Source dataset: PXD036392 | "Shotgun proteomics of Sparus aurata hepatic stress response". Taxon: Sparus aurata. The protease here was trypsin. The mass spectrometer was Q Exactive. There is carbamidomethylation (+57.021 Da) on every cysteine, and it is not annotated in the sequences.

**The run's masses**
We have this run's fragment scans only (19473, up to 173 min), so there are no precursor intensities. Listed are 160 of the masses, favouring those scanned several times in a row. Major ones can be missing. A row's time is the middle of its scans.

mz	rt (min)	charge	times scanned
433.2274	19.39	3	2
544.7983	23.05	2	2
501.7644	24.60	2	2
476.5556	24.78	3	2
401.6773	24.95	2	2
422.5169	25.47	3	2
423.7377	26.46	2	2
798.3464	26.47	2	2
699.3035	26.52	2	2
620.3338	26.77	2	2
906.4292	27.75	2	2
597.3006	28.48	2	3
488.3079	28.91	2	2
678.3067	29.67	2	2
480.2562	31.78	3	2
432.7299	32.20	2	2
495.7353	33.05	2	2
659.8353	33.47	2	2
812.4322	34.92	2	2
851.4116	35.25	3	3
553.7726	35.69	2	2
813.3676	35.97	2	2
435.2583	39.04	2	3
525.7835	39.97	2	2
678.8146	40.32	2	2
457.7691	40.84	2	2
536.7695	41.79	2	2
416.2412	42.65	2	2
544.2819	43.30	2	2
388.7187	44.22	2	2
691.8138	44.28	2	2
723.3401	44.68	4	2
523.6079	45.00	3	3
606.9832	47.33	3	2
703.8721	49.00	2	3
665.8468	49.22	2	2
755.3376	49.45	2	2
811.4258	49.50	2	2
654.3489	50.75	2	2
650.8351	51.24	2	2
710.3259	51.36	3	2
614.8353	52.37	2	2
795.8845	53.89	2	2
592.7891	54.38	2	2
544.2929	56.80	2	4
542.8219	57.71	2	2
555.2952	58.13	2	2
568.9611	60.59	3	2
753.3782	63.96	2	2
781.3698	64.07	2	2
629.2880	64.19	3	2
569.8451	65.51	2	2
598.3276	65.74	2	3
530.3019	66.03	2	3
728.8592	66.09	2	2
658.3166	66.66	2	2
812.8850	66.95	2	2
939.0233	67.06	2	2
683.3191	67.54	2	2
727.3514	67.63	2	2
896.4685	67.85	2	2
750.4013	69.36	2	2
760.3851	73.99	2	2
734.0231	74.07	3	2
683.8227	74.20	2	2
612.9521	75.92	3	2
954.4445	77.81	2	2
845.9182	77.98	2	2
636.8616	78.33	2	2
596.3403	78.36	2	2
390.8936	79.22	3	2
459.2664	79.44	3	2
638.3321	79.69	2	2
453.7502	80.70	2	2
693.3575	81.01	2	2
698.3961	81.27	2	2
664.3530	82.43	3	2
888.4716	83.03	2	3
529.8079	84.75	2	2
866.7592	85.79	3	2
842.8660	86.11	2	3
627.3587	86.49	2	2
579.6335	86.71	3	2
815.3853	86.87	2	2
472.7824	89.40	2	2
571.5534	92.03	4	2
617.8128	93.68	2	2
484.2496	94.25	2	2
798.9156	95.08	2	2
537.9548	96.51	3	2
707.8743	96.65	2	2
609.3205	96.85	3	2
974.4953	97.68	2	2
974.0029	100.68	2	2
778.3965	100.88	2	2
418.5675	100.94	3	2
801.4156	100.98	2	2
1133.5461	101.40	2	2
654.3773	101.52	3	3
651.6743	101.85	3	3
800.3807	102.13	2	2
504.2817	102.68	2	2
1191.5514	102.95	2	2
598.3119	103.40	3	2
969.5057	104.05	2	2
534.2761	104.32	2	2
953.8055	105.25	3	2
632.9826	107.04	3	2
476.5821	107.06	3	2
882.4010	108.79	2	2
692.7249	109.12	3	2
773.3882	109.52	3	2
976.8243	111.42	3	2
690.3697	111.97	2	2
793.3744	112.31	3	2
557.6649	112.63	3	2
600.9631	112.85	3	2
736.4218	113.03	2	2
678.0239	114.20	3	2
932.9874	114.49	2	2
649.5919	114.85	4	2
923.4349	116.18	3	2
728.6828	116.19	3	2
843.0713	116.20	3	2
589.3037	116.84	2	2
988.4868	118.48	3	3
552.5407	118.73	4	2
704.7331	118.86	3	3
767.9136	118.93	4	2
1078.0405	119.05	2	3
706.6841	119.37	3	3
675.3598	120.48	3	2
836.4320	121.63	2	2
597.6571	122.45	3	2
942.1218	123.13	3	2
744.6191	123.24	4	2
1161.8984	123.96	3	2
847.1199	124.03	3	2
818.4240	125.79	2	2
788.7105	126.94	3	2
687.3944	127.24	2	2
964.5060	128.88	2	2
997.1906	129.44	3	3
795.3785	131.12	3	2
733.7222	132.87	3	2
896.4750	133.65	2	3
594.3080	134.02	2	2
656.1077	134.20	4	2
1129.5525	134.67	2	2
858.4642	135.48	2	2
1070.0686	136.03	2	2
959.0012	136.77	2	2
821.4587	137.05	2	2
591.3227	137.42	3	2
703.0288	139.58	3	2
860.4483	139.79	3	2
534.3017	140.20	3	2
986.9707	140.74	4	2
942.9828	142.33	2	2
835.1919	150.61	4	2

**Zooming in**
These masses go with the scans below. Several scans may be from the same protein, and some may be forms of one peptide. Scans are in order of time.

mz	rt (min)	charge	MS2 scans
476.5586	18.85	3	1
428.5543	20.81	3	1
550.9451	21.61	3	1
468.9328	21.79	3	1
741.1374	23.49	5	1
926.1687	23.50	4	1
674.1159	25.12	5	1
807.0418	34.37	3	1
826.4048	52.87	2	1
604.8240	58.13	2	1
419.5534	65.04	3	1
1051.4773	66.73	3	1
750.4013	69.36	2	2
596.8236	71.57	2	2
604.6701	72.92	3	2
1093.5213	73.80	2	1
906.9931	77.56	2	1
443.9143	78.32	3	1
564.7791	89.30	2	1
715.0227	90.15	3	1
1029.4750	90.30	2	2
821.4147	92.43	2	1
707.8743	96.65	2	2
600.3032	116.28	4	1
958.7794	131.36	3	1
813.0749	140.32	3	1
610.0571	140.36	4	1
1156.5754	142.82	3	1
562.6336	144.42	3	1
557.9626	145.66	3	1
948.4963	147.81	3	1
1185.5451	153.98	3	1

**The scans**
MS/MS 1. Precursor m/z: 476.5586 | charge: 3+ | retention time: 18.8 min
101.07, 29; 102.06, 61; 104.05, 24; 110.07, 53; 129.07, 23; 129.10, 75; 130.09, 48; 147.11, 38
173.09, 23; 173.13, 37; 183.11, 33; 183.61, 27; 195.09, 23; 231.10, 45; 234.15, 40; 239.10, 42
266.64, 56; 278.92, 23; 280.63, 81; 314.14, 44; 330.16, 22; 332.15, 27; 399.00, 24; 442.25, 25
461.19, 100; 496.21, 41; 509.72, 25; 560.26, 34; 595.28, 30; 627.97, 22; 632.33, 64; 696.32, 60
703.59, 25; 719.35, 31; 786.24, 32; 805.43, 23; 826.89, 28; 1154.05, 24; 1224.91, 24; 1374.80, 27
Shortlist:
  KSESQSSSSNTGTK: 60%
Protein: DNA-dependent metalloprotease SPRTN (sprtn, A0A671VK46), if the peptide is right
Annotation: 101.07: immonium Q, 102.06: immonium E, 129.10: y1-H2O, 130.09: y1-NH3, 147.11: y1, 173.09: b3 2+, 280.63: b5 2+, 560.26: b5

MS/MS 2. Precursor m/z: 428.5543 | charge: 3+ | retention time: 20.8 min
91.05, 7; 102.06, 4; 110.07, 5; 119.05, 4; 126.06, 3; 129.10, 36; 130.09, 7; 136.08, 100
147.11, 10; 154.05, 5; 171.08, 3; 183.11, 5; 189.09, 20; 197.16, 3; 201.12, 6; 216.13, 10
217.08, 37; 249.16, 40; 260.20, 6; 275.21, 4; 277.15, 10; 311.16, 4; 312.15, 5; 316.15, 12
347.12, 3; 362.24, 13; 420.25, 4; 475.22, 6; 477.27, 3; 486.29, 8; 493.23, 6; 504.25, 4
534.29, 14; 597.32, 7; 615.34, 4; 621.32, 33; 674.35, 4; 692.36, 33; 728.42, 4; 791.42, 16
Shortlist:
  YLSEVASGDSKK: 99%
Protein: Tyrosine 3-monooxygenase/tryptophan 5-monooxygenase activation protein beta (YWHAB, A0A671UQC4)
Annotation: 102.06: immonium E, 129.10: y1-H2O, 130.09: y1-NH3, 136.08: immonium Y, 147.11: y1, 183.11: int. LS-H2O, 189.09: int. SE-CO, 201.12: int. LS, 216.13: int. SK, 217.08: int. SE, 249.16: a2, 275.21: y2, 277.15: b2, 311.16: y6 2+, 316.15: int. SEV, 347.12: int. SGDS, 362.24: y3, 475.22: b4-H2O, 477.27: y4, 493.23: b4, 504.25: y10 2+, 534.29: y5, 621.32: y6, 674.35: y7-H2O, 692.36: y7, 791.42: y8

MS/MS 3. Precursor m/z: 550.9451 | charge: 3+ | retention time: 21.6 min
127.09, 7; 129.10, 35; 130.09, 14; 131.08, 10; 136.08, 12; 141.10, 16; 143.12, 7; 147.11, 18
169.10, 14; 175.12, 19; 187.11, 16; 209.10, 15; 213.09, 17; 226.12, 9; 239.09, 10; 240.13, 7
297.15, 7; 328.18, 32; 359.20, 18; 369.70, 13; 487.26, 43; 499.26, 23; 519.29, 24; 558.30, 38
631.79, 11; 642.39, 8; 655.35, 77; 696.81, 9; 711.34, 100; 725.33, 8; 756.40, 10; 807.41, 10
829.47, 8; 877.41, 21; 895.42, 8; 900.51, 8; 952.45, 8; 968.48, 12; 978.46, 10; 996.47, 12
Shortlist:
  RGPSTPDPSTPAGAPSR: 99%
Protein: CLPTM1 regulator of GABA type A receptor forward trafficking (CLPTM1, A0A671W5M2)
Annotation: 141.10: int. PA-CO, 169.10: int. PA, 175.12: y1, 213.09: int. PD, 226.12: int. PAG, 297.15: int. PAGA, 328.18: y7 2+, 359.20: y3, 369.70: y8-H2O 2+, 487.26: y5, 499.26: b5, 558.30: y6, 655.35: y7, 711.34: b7, 756.40: y8, 877.41: b9-H2O, 895.42: b9, 968.48: a10, 978.46: b10-H2O, 996.47: b10

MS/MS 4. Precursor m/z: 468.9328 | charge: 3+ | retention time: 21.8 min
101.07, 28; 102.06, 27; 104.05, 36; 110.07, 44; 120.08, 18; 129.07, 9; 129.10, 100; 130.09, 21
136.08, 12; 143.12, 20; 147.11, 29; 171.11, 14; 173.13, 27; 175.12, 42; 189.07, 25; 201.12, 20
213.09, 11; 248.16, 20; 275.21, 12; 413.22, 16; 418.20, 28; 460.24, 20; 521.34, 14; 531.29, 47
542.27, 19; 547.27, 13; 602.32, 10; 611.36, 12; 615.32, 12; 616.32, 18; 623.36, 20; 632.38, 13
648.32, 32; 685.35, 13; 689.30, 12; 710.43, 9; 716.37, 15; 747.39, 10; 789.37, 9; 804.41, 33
Shortlist:
  KLQEEGAQFVKK: 90%
Protein: Podocan (PODN, A0A671UXV7)
Annotation: 101.07: immonium Q, 102.06: immonium E, 120.08: immonium F, 129.10: y1-H2O, 130.09: y1-NH3, 147.11: y1, 275.21: y2, 521.34: y4, 632.38: y5-NH3, 685.35: b6

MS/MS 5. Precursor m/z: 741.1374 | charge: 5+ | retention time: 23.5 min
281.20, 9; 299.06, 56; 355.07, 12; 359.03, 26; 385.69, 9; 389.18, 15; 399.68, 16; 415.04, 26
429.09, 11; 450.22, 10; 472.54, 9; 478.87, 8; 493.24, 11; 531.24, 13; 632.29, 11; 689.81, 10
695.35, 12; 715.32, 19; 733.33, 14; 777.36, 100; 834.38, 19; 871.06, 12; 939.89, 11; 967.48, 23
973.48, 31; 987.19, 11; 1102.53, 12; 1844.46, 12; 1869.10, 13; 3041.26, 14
Shortlist:
  KGTEDTTTQENNEDGHIEETNKQEPVPETSTDK: 90%
Protein: Neurobeachin (LRBA, A0A671UAJ2)
Annotation: 389.18: y7 2+, 450.22: y4, 531.24: b5, 632.29: b6, 715.32: b7-H2O, 733.33: b7, 777.36: y7, 834.38: b8, 871.06: y23 3+, 973.48: y9, 1102.53: y10

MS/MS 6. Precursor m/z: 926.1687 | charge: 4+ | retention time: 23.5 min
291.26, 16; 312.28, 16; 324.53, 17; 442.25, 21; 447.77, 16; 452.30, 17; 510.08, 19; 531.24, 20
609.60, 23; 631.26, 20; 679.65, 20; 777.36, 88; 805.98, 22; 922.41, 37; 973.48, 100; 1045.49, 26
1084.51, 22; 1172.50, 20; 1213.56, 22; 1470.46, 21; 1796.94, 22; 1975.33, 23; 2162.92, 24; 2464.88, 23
Same neutral mass as scan 5, in a different charge state and at about the same time. Recurring here: scan 5's b5, y7 and y9.
Shortlist:
  KGTEDTTTQENNEDGHIEETNKQEPVPETSTDK: 60%
Protein: Neurobeachin (LRBA, A0A671UAJ2), if the peptide is right
Annotation: 531.24: b5, 631.26: int. PETSTD, 777.36: y7, 973.48: y9, 1084.51: y10-H2O, 1172.50: b21 2+, 1213.56: y11-NH3

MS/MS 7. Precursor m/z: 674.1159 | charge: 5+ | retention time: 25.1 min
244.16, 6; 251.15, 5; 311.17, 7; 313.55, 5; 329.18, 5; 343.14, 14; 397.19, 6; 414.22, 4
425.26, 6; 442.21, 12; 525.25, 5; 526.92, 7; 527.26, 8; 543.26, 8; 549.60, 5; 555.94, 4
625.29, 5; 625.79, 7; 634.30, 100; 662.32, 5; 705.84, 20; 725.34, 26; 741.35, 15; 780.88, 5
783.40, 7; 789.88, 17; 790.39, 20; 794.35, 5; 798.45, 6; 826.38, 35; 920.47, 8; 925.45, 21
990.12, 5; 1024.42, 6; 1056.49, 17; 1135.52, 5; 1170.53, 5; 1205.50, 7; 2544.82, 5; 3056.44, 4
Shortlist:
  LNTAGAESTSDRQDASPSPASSSSAAHQTEHLR: 90%
Protein: Cullin 7 (CUL7, A0A671YEL9)
Annotation: 311.17: b3-H2O, 329.18: b3, 425.26: y3, 526.92: y15 3+, 527.26: y15 3+ 13C, 555.94: y16 3+, 662.32: y12 2+, 705.84: y13 2+, 741.35: y14 2+, 780.88: y15-H2O 2+, 783.40: y6, 789.88: y15 2+, 790.39: y15 2+ 13C, 794.35: b16-NH3 2+, 920.47: y7

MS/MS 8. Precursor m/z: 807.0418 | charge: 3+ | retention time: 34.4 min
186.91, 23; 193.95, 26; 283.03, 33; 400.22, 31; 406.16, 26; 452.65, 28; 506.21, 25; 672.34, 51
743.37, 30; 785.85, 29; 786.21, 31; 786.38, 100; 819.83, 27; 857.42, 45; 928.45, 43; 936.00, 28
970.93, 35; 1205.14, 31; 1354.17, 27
Shortlist:
  ETSSTETSQGQAAAAAAAGGPSGQQR: 60%
Protein: Neurobeachin (LRBA, A0A671UAJ2), if the peptide is right
Annotation: 506.21: b5, 672.34: y6, 786.38: y8, 857.42: y9, 928.45: y10

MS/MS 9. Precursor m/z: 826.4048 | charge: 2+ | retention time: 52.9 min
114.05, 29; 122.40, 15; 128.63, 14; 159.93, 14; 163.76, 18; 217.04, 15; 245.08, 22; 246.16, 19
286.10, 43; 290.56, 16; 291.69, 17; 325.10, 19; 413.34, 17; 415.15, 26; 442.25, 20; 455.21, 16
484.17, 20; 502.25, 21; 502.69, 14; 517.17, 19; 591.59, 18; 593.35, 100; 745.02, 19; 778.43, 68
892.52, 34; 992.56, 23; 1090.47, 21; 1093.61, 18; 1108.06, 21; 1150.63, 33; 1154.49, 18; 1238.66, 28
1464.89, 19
Shortlist:
  [Acetyl]-AGDESGTTLGQPHLAR: 99%
Protein: protein-synthesizing GTPase (EIF2S3B, A0A671XBB7)
Annotation: 114.05: b1, 245.08: int. DE, 246.16: y2, 286.10: b3, 415.15: b4, 484.17: b5-H2O, 593.35: y5, 778.43: y7, 992.56: y9, 1093.61: y10, 1150.63: y11

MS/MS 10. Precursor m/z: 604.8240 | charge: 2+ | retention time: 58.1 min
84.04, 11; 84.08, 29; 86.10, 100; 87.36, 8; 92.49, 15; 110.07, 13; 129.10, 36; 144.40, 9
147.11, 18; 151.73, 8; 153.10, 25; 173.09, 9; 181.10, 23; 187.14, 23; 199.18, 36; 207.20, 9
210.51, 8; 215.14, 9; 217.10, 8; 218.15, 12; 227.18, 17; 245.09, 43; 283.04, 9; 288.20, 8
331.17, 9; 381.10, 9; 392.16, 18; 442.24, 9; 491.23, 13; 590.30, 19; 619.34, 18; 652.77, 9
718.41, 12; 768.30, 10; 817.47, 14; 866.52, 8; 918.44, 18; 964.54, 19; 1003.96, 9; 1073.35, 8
Shortlist:
  PM[Oxidation]FVVSTNVAK: 90%
Protein: Macrophage migration inhibitory factor (MIF, A0A671UYP2)
Annotation: 84.08: immonium K-NH3, 129.10: y1-H2O, 147.11: y1, 181.10: b2-CH4SO, 217.10: a2, 218.15: y2, 245.09: b2, 392.16: b3, 491.23: b4, 590.30: b5, 619.34: y6, 718.41: y7, 817.47: y8, 964.54: y9

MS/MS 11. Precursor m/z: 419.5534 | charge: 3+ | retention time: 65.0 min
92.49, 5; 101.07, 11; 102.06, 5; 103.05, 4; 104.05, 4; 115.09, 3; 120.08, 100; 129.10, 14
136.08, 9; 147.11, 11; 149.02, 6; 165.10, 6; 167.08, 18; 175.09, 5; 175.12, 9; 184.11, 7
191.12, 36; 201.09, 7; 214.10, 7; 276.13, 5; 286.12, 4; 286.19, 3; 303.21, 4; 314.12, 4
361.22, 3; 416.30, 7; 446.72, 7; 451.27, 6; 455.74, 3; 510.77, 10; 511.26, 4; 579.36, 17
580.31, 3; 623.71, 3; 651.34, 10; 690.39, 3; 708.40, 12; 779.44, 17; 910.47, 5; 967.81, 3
Shortlist:
  AFQMAEYLRK: 99%
Protein: Profilin (pfn2, A0A671Z4F9)
Annotation: 101.07: immonium Q, 102.06: immonium E, 104.05: immonium M, 120.08: immonium F, 129.10: y1-H2O, 136.08: immonium Y, 147.11: y1, 191.12: a2, 201.09: int. AE, 276.13: int. FQ, 286.19: y2-NH3, 303.21: y2, 416.30: y3, 455.74: y7 2+, 510.77: y8-H2O 2+, 511.26: y8-NH3 2+, 579.36: y4, 690.39: y5-H2O, 708.40: y5, 779.44: y6, 910.47: y7

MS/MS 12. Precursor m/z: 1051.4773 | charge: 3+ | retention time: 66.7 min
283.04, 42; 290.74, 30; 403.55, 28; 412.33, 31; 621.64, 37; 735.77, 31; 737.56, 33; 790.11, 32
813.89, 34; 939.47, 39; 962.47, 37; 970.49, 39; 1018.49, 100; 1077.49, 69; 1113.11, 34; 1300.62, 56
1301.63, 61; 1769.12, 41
Shortlist:
  NREAYQSIDQQDESTSPANPFNQAQDAK: 60%
Protein: Angiotensin II receptor-associated protein (AGTRAP, A0A671U4G9), if the peptide is right
Annotation: 962.47: b8, 1018.49: y9, 1077.49: b9, 1300.62: y12, 1301.63: y12 13C

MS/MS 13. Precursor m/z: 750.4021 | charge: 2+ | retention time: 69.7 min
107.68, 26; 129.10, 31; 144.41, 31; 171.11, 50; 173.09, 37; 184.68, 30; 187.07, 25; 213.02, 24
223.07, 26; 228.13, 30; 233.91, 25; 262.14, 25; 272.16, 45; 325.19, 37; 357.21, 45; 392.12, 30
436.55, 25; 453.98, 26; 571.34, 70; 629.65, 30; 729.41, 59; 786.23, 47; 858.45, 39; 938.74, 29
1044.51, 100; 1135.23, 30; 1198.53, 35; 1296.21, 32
Shortlist:
  VATALGEEASPLVDK: 99%
Protein: Apolipoprotein A-II (apoa2, A0A671WM58)
Annotation: 129.10: y1-H2O, 171.11: b2, 173.09: int. AT, 187.07: int. GE, 262.14: y2, 272.16: b3, 325.19: b4-H2O, 357.21: int. ATAL, 571.34: y5, 729.41: y7, 858.45: y8, 1044.51: y10

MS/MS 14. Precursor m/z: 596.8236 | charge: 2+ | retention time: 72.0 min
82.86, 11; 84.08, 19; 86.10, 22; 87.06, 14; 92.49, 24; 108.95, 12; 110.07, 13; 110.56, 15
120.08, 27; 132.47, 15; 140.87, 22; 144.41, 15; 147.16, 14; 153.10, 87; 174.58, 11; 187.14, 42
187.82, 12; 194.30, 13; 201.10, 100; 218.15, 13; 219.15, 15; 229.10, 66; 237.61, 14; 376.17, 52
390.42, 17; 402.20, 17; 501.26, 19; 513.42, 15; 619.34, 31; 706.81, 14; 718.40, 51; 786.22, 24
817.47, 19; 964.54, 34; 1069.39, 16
Compared with scan 10, the neutral mass is about 16.00 Da lighter. Shared peaks include that scan's y2, y6, y7, y8 and y9. Shifted by that mass: scan 10's b2 to 229.10, b3 to 376.17.
Shortlist:
  PMFVVSTNVAK: 99%
Protein: Macrophage migration inhibitory factor (MIF, A0A671UYP2)
Annotation: 84.08: immonium K-NH3, 87.06: immonium N, 120.08: immonium F, 201.10: a2, 218.15: y2, 229.10: b2, 376.17: b3, 402.20: int. VSTN, 619.34: y6, 718.40: y7, 817.47: y8, 964.54: y9

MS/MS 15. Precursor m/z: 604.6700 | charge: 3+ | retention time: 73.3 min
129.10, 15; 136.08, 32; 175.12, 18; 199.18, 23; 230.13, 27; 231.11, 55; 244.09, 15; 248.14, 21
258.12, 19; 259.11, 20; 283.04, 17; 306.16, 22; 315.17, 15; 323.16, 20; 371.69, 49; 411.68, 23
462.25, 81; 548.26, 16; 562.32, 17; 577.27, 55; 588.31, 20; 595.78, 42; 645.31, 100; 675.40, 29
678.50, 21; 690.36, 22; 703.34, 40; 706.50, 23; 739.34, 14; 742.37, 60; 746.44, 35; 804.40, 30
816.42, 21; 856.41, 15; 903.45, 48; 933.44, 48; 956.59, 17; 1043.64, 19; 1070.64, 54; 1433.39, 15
Shortlist:
  ILIRPIYSNPPMNGAR: 90%
Protein: Aspartate aminotransferase (GOT2, A0A671UCE4)
Annotation: 136.08: immonium Y, 175.12: y1, 199.18: a2, 323.16: y6 2+, 371.69: y7 2+, 548.26: y5, 645.31: y6, 678.50: a6, 706.50: b6, 742.37: y7, 856.41: y8, 956.59: b8, 1070.64: b9

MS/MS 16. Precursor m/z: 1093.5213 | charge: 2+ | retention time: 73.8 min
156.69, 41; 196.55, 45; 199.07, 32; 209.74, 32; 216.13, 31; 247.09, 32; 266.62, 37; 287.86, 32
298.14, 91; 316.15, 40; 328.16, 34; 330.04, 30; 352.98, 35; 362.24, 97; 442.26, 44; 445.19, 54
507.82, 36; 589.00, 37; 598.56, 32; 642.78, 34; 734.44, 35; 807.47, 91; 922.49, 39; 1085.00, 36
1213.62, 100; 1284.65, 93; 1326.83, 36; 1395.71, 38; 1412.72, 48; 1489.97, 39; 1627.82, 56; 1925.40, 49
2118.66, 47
Shortlist:
  DTVENSQQAYQDAFNISKK: 99%
Protein: Tyrosine 3-monooxygenase/tryptophan 5-monooxygenase activation protein beta (YWHAB, A0A671UQC4)
Annotation: 199.07: b2-H2O, 216.13: int. SK, 298.14: b3-H2O, 316.15: b3, 328.16: int. QQA, 362.24: y3, 445.19: b4, 807.47: y7, 922.49: y8, 1085.00: precursor-NH3 2+, 1213.62: y10, 1284.65: y11, 1412.72: y12, 1627.82: y14

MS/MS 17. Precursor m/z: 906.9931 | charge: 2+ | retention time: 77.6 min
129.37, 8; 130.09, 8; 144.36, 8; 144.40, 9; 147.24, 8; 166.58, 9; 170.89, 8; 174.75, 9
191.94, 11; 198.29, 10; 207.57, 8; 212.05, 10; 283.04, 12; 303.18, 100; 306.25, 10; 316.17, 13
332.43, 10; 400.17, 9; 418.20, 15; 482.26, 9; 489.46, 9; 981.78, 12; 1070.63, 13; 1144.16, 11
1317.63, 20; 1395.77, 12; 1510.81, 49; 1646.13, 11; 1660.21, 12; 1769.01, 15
Shortlist:
  ILIRPIYSNPPMN[Deamidated]GAR: 90%
Protein: Aspartate aminotransferase (GOT2, A0A671UCE4)
Annotation: 303.18: y3, 418.20: y4, 1070.63: b9, 1317.63: y12, 1395.77: b12, 1510.81: b13

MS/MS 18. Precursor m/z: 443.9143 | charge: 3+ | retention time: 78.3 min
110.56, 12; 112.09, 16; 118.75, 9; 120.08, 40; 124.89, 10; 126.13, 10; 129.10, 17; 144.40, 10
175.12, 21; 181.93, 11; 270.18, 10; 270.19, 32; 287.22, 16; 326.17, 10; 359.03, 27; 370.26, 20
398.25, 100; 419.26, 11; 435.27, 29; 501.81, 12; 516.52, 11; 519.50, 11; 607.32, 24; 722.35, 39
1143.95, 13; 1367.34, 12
Shortlist:
  RLQPLDGDIFR: 99%
Protein: Regucalcin (RGN, A0A671YSJ5)
Annotation: 112.09: immonium R-NH3, 120.08: immonium F, 175.12: y1, 270.19: b2, 326.17: int. PLD, 370.26: a3, 398.25: b3, 435.27: y3, 607.32: y5, 722.35: y6

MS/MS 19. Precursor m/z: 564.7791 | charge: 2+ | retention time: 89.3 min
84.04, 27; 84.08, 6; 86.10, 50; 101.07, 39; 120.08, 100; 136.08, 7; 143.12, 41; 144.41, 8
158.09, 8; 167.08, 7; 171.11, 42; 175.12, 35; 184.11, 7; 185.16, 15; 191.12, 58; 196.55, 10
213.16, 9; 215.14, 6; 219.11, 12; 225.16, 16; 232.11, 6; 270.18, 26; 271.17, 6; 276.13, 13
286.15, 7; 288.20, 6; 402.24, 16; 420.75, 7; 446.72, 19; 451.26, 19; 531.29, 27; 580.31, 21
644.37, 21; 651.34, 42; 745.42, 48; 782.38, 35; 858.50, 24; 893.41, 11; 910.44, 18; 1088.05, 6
Against scan 11, the neutral mass is about 128.09 Da lighter. Moved by the same mass: that scan's y2 to 175.12 (y1 here), y3 to 288.20 (y2 here), y4 to 451.26 (y3 here), y5 to 580.31 (y4 here), y6 to 651.34 (y5 here).
Shortlist:
  AFQMAEYLR: 99%
Protein: Profilin (pfn2, A0A671Z4F9)
Annotation: 84.04: immonium E-H2O, 86.10: immonium L/I, 101.07: immonium Q, 120.08: immonium F, 136.08: immonium Y, 158.09: y1-NH3, 175.12: y1, 191.12: a2, 219.11: b2, 271.17: y2-NH3, 276.13: int. FQ, 288.20: y2, 446.72: y7-H2O 2+, 451.26: y3, 580.31: y4, 651.34: y5, 782.38: y6, 893.41: y7-NH3, 910.44: y7
Another precursor seems to contribute: GIVLTLEVQR (2+), giving 171.11: b2, 270.18: b3, 402.24: y3, 531.29: y4, 644.37: y5, 745.42: y6, 858.50: y7

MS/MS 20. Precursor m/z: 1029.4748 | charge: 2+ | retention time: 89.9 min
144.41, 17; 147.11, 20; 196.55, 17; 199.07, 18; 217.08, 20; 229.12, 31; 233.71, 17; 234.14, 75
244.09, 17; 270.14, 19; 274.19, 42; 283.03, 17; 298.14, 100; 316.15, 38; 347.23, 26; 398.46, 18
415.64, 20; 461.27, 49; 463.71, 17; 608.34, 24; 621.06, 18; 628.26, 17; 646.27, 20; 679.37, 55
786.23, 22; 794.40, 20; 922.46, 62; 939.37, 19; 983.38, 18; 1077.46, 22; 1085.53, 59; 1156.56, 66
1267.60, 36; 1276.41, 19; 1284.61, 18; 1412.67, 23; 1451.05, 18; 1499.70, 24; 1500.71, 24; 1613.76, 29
Against scan 16, this peptide measures about 128.09 Da lighter. The peaks in common include that scan's b3. Moved by the same mass: scan 16's y3 to 234.14 (y2 here), y7 to 679.37 (y6 here), y8 to 794.40 (y7 here), y10 to 1085.53 (y9 here), y11 to 1156.56 (y10 here).
Shortlist:
  DTVENSQQAYQDAFNISK: 99%
Protein: Tyrosine 3-monooxygenase/tryptophan 5-monooxygenase activation protein beta (YWHAB, A0A671UQC4)
Annotation: 147.11: y1, 199.07: b2-H2O, 217.08: b2, 229.12: int. VE, 234.14: y2, 244.09: int. EN, 298.14: b3-H2O, 316.15: b3, 347.23: y3, 461.27: y4, 608.34: y5, 628.26: b6-H2O, 646.27: b6, 679.37: y6, 794.40: y7, 922.46: y8, 1085.53: y9, 1156.56: y10, 1267.60: y11-NH3, 1284.61: y11, 1412.67: y12, 1499.70: y13, 1500.71: y13 13C, 1613.76: y14

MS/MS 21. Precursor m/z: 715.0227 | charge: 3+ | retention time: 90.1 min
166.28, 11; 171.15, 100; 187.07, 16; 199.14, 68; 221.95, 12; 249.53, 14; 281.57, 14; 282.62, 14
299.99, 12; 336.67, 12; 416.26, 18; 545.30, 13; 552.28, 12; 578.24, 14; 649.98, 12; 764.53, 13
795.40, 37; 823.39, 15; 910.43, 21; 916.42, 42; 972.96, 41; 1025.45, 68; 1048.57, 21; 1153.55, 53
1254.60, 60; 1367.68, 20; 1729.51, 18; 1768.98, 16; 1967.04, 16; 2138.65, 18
Shortlist:
  VVLGEYDLTKDDSYEQIR: 99%
Protein: Proproteinase E-like (LOC115591486, A0A671WL09)
Annotation: 171.15: a2, 187.07: int. GE, 199.14: b2, 416.26: y3, 545.30: y4, 795.40: y6, 823.39: y13 2+, 910.43: y7, 916.42: y15 2+, 972.96: y16 2+, 1025.45: y8, 1153.55: y9, 1254.60: y10, 1367.68: y11

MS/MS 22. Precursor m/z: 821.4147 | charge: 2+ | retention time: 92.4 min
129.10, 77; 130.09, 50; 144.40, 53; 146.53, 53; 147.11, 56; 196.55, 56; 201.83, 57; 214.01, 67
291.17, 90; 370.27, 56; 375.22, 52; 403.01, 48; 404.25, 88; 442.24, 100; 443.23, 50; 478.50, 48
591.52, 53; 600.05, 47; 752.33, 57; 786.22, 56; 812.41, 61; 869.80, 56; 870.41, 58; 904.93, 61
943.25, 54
Shortlist:
  DREGFFTNGLTLGSK: 90%
Protein: Profilin (pfn2, A0A671Z4F9)
Annotation: 129.10: y1-H2O, 130.09: y1-NH3, 147.11: y1, 291.17: y3, 404.25: y4, 752.33: b6, 812.41: precursor-H2O 2+

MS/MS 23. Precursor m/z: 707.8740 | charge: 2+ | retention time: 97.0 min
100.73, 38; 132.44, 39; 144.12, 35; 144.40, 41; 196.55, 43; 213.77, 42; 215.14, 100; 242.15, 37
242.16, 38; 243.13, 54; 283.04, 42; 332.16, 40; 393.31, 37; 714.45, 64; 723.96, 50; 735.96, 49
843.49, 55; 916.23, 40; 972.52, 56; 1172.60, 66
Shortlist: not identified

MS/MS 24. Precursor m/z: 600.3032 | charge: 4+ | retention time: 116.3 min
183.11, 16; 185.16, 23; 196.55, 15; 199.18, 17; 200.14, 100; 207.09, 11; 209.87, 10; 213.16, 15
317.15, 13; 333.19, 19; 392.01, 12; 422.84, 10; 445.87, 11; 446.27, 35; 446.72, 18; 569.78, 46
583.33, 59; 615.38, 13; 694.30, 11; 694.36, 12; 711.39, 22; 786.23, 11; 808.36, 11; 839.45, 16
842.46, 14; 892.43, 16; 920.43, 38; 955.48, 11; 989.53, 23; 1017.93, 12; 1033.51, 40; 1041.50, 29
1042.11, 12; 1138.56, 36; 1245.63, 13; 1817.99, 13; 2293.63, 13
Shortlist:
  NIFNEMRELIPSDQQHLSAR: 90%
Protein: Crystallin, lambda 1 (CRYL1, A0A671UE50)
Annotation: 200.14: a2, 333.19: y3, 446.27: y4, 569.78: y10 2+, 583.33: y5, 694.36: y6-NH3, 711.39: y6, 839.45: y7, 955.48: y16 2+, 1033.51: b17 2+, 1041.50: y9, 1138.56: y10

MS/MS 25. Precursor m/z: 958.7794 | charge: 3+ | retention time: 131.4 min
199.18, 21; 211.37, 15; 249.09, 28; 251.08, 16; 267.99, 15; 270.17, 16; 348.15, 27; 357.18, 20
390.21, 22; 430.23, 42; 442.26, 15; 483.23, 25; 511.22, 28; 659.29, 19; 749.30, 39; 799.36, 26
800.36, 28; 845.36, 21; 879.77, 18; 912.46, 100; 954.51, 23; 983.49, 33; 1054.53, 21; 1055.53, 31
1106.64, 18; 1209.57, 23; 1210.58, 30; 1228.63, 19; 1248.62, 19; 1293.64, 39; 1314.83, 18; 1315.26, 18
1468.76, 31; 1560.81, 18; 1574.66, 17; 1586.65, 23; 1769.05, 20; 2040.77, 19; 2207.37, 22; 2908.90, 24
Shortlist:
  SPYYFPETEYEPAFVAAPFTHPGEK: 90%
Protein: ADP-ribosyl cyclase/cyclic ADP-ribose hydrolase (A0A671WGJ0)
Annotation: 348.15: b3, 430.23: y4, 483.23: a4, 511.22: b4, 749.30: int. PETEYE, 912.46: y8, 983.49: y9, 1054.53: y10, 1468.76: y14, 1574.66: b13

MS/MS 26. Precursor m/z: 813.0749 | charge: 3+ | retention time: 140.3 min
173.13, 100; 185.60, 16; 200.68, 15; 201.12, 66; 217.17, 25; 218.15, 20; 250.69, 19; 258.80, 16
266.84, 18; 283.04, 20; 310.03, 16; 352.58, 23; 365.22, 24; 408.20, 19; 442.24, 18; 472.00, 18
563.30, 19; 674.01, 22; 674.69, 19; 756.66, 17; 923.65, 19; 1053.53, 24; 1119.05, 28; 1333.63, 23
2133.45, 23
Shortlist:
  TVMSHLDRTIFDDGELLEFAK: 60%
Protein: N-acetyltaurine hydrolase (PTER, A0A671VWX0), if the peptide is right
Annotation: 173.13: a2, 201.12: b2, 218.15: y2, 365.22: y3, 1053.53: y18 2+, 1119.05: y19 2+

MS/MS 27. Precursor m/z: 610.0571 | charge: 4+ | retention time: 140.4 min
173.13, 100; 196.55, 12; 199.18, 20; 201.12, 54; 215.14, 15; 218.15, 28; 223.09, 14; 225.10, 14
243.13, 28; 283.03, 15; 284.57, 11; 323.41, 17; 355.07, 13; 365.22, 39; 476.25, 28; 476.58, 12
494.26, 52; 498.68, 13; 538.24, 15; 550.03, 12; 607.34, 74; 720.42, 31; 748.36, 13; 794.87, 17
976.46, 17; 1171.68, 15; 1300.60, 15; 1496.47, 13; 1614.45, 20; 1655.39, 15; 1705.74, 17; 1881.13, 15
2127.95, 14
Shortlist:
  TVMSHLDRTIFDDGELLEFAK: 90%
Protein: N-acetyltaurine hydrolase (PTER, A0A671VWX0)
Annotation: 173.13: a2, 201.12: b2, 215.14: int. TI, 218.15: y2, 225.10: int. SH, 243.13: int. EL, 365.22: y3, 476.25: y4-H2O, 494.26: y4, 538.24: b5-H2O, 607.34: y5, 720.42: y6, 794.87: b14 2+

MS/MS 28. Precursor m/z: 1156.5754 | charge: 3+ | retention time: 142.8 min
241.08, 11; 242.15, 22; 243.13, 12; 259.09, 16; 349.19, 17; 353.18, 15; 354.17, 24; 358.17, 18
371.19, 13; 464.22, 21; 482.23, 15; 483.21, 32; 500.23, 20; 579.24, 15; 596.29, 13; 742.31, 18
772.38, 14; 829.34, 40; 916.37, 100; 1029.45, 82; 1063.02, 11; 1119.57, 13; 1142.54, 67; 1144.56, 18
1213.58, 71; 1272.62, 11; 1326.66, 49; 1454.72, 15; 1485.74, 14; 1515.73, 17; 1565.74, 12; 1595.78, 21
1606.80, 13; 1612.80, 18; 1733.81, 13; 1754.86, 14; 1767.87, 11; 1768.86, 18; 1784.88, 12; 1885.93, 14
Shortlist:
  QLEELEGAGMLRGEVTATQQLALLSSYDDMAK: 99%
Protein: Crystallin, lambda 1 (CRYL1, A0A671UE50)
Annotation: 241.08: int. EE-H2O, 242.15: b2, 243.13: int. LE, 259.09: int. EE, 349.19: y3, 353.18: b3-H2O, 354.17: b3-NH3, 358.17: int. TQQ, 371.19: b3, 464.22: y4, 482.23: b4-H2O, 483.21: b4-NH3, 500.23: b4, 579.24: y5, 596.29: b5-NH3, 742.31: y6, 829.34: y7, 916.37: y8, 1029.45: y9, 1063.02: b20-NH3 2+, 1142.54: y10, 1213.58: y11, 1326.66: y12, 1454.72: y13, 1595.78: b15-NH3, 1612.80: b15, 1754.86: y16, 1767.87: b17-NH3, 1768.86: b17-NH3 13C, 1784.88: b17, 1885.93: b18

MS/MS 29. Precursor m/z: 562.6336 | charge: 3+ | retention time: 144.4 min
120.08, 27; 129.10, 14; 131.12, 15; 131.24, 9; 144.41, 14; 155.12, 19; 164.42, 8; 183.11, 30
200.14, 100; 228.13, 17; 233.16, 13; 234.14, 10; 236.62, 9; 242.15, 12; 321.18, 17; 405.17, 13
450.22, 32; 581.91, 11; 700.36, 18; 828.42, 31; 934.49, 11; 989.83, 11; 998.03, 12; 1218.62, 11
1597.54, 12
Shortlist:
  NLLQEFIQHIESSK: 90%
Protein: DDRGK domain-containing protein 1 (DDRGK1, A0A671U8C8)
Annotation: 120.08: immonium F, 129.10: y1-H2O, 200.14: a2, 228.13: b2, 234.14: y2, 242.15: int. LQ, 321.18: y3, 405.17: int. QEF, 450.22: y4, 700.36: y6, 828.42: y7

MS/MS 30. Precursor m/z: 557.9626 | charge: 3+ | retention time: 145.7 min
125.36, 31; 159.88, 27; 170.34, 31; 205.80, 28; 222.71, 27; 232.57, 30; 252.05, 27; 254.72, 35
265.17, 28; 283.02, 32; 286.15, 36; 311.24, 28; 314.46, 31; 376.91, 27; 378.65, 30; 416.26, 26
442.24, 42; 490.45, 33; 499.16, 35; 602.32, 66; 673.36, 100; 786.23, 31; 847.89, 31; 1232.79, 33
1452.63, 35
Shortlist:
  EAMLAGALEIAGEIAGR: 60%
Protein: Delta(3,5)-Delta(2,4)-dienoyl-CoA isomerase, mitochondrial (ECH1, A0A671US24), if the peptide is right
Annotation: 286.15: y3-NH3, 416.26: y4, 602.32: y6, 673.36: y7

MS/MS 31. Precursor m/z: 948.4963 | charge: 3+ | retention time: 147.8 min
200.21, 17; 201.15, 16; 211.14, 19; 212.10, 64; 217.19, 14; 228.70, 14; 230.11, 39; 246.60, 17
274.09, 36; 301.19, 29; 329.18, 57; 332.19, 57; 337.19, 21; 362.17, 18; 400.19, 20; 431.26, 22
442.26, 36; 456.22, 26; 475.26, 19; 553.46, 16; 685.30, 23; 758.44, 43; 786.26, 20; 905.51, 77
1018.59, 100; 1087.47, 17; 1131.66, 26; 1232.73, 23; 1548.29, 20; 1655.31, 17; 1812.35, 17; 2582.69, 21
Shortlist:
  ASAVIGEGPVWEESAQTLLFVDIVGQK: 90%
Protein: Regucalcin (RGN, A0A671YSJ5)
Annotation: 212.10: b3-H2O, 230.11: b3, 301.19: a4, 329.18: b4, 332.19: y3, 362.17: int. FVD, 431.26: y4, 442.26: b5, 475.26: int. LFVD, 758.44: y7, 905.51: y8, 1018.59: y9, 1131.66: y10, 1232.73: y11

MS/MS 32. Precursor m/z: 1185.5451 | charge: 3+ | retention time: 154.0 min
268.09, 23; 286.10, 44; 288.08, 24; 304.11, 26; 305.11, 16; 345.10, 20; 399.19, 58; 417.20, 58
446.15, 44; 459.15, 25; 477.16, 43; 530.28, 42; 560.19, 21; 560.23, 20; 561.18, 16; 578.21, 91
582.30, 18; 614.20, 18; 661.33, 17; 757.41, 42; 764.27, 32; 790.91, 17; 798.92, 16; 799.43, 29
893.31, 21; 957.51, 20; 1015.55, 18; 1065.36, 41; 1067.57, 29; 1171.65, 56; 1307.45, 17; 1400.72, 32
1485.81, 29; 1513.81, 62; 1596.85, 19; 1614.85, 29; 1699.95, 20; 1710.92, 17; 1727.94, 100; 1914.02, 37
Shortlist:
  DSTLIMQLLRDNLTLW[Oxidation]TSENQGDEGETGDGDN isolated at M+1: 90%
Protein: Tyrosine 3-monooxygenase/tryptophan 5-monooxygenase activation protein beta (YWHAB, A0A671UQC4)
Annotation: 286.10: b3-H2O, 288.08: y3-NH3, 304.11: b3, 305.11: y3, 345.10: int. GDGD, 399.19: b4-H2O, 417.20: b4, 459.15: y5-H2O, 477.16: y5, 530.28: b5, 560.19: y6-H2O, 561.18: y6-NH3, 578.21: y6, 661.33: b6, 757.41: b13 2+, 764.27: y8, 798.92: b14-H2O 2+, 799.43: b14-H2O 2+ 13C, 893.31: y9, 1015.55: b9, 1065.36: y11, 1171.65: b10, 1307.45: y13, 1400.72: b12, 1485.81: a13, 1513.81: b13, 1596.85: b14-H2O, 1614.85: b14, 1699.95: a15, 1710.92: b15-NH3, 1727.94: b15

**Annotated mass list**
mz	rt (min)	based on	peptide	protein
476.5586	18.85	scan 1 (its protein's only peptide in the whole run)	KSESQSSSSNTGTK (uncertain)	sprtn, if the peptide is right (rests on one peptide)
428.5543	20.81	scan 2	YLSEVASGDSKK	YWHAB
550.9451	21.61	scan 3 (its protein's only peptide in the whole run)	RGPSTPDPSTPAGAPSR	CLPTM1 (rests on one peptide)
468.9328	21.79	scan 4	KLQEEGAQFVKK	PODN
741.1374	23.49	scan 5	KGTEDTTTQENNEDGHIEETNKQEPVPETSTDK	LRBA
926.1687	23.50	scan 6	KGTEDTTTQENNEDGHIEETNKQEPVPETSTDK (uncertain)	LRBA, if the peptide is right
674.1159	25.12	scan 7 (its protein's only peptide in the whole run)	LNTAGAESTSDRQDASPSPASSSSAAHQTEHLR	CUL7 (rests on one peptide)
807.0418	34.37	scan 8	ETSSTETSQGQAAAAAAAGGPSGQQR (uncertain)	LRBA, if the peptide is right
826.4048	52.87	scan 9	[Acetyl]-AGDESGTTLGQPHLAR	EIF2S3B
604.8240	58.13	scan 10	PM[Oxidation]FVVSTNVAK	MIF
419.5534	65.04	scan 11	AFQMAEYLRK	pfn2
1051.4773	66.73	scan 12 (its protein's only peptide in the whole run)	NREAYQSIDQQDESTSPANPFNQAQDAK (uncertain)	AGTRAP, if the peptide is right (rests on one peptide)
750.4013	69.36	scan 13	VATALGEEASPLVDK	apoa2
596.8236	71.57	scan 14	PMFVVSTNVAK	MIF
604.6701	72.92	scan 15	ILIRPIYSNPPMNGAR	GOT2
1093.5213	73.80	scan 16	DTVENSQQAYQDAFNISKK	YWHAB
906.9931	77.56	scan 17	ILIRPIYSNPPMN[Deamidated]GAR	GOT2
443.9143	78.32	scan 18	RLQPLDGDIFR	RGN
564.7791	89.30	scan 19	AFQMAEYLR	pfn2
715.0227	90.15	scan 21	VVLGEYDLTKDDSYEQIR	Proproteinase E-like (A0A671WL09)
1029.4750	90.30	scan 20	DTVENSQQAYQDAFNISK	YWHAB
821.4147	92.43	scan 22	DREGFFTNGLTLGSK	pfn2
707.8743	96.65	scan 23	no label	-
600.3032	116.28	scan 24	NIFNEMRELIPSDQQHLSAR	CRYL1
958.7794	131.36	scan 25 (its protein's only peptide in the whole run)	SPYYFPETEYEPAFVAAPFTHPGEK	ADP-ribosyl cyclase/cyclic ADP-ribose hydrolase (A0A671WGJ0) (rests on one peptide)
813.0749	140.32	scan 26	TVMSHLDRTIFDDGELLEFAK (uncertain)	PTER, if the peptide is right
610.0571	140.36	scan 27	TVMSHLDRTIFDDGELLEFAK	PTER
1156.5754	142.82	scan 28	QLEELEGAGMLRGEVTATQQLALLSSYDDMAK	CRYL1
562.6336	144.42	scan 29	NLLQEFIQHIESSK	DDRGK1
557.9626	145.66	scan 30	EAMLAGALEIAGEIAGR (uncertain)	ECH1, if the peptide is right
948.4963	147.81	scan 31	ASAVIGEGPVWEESAQTLLFVDIVGQK	RGN
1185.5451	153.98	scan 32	DSTLIMQLLRDNLTLW[Oxidation]TSENQGDEGETGDGDN isolated at M+1	YWHAB

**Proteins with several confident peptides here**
- Scans 2, 16, 20 and 32: 4 peptides of Tyrosine 3-monooxygenase/tryptophan 5-monooxygenase activation protein beta (YWHAB, A0A671UQC4). These scans cover residues 128-158 and 213-244 of its 244 residues.
- Scans 11, 19 and 22: 3 peptides of Profilin (pfn2, A0A671Z4F9). These scans cover residues 54-68 and 127-136 of its 139 residues.
- Scans 18 and 31: 2 peptides of Regucalcin (RGN, A0A671YSJ5). These scans cover residues 14-40 and 275-285 of its 301 residues.
- Scans 24 and 28: 2 peptides of Crystallin, lambda 1 (CRYL1, A0A671UE50). These scans cover residues 52-83 and 280-299 of its 317 residues.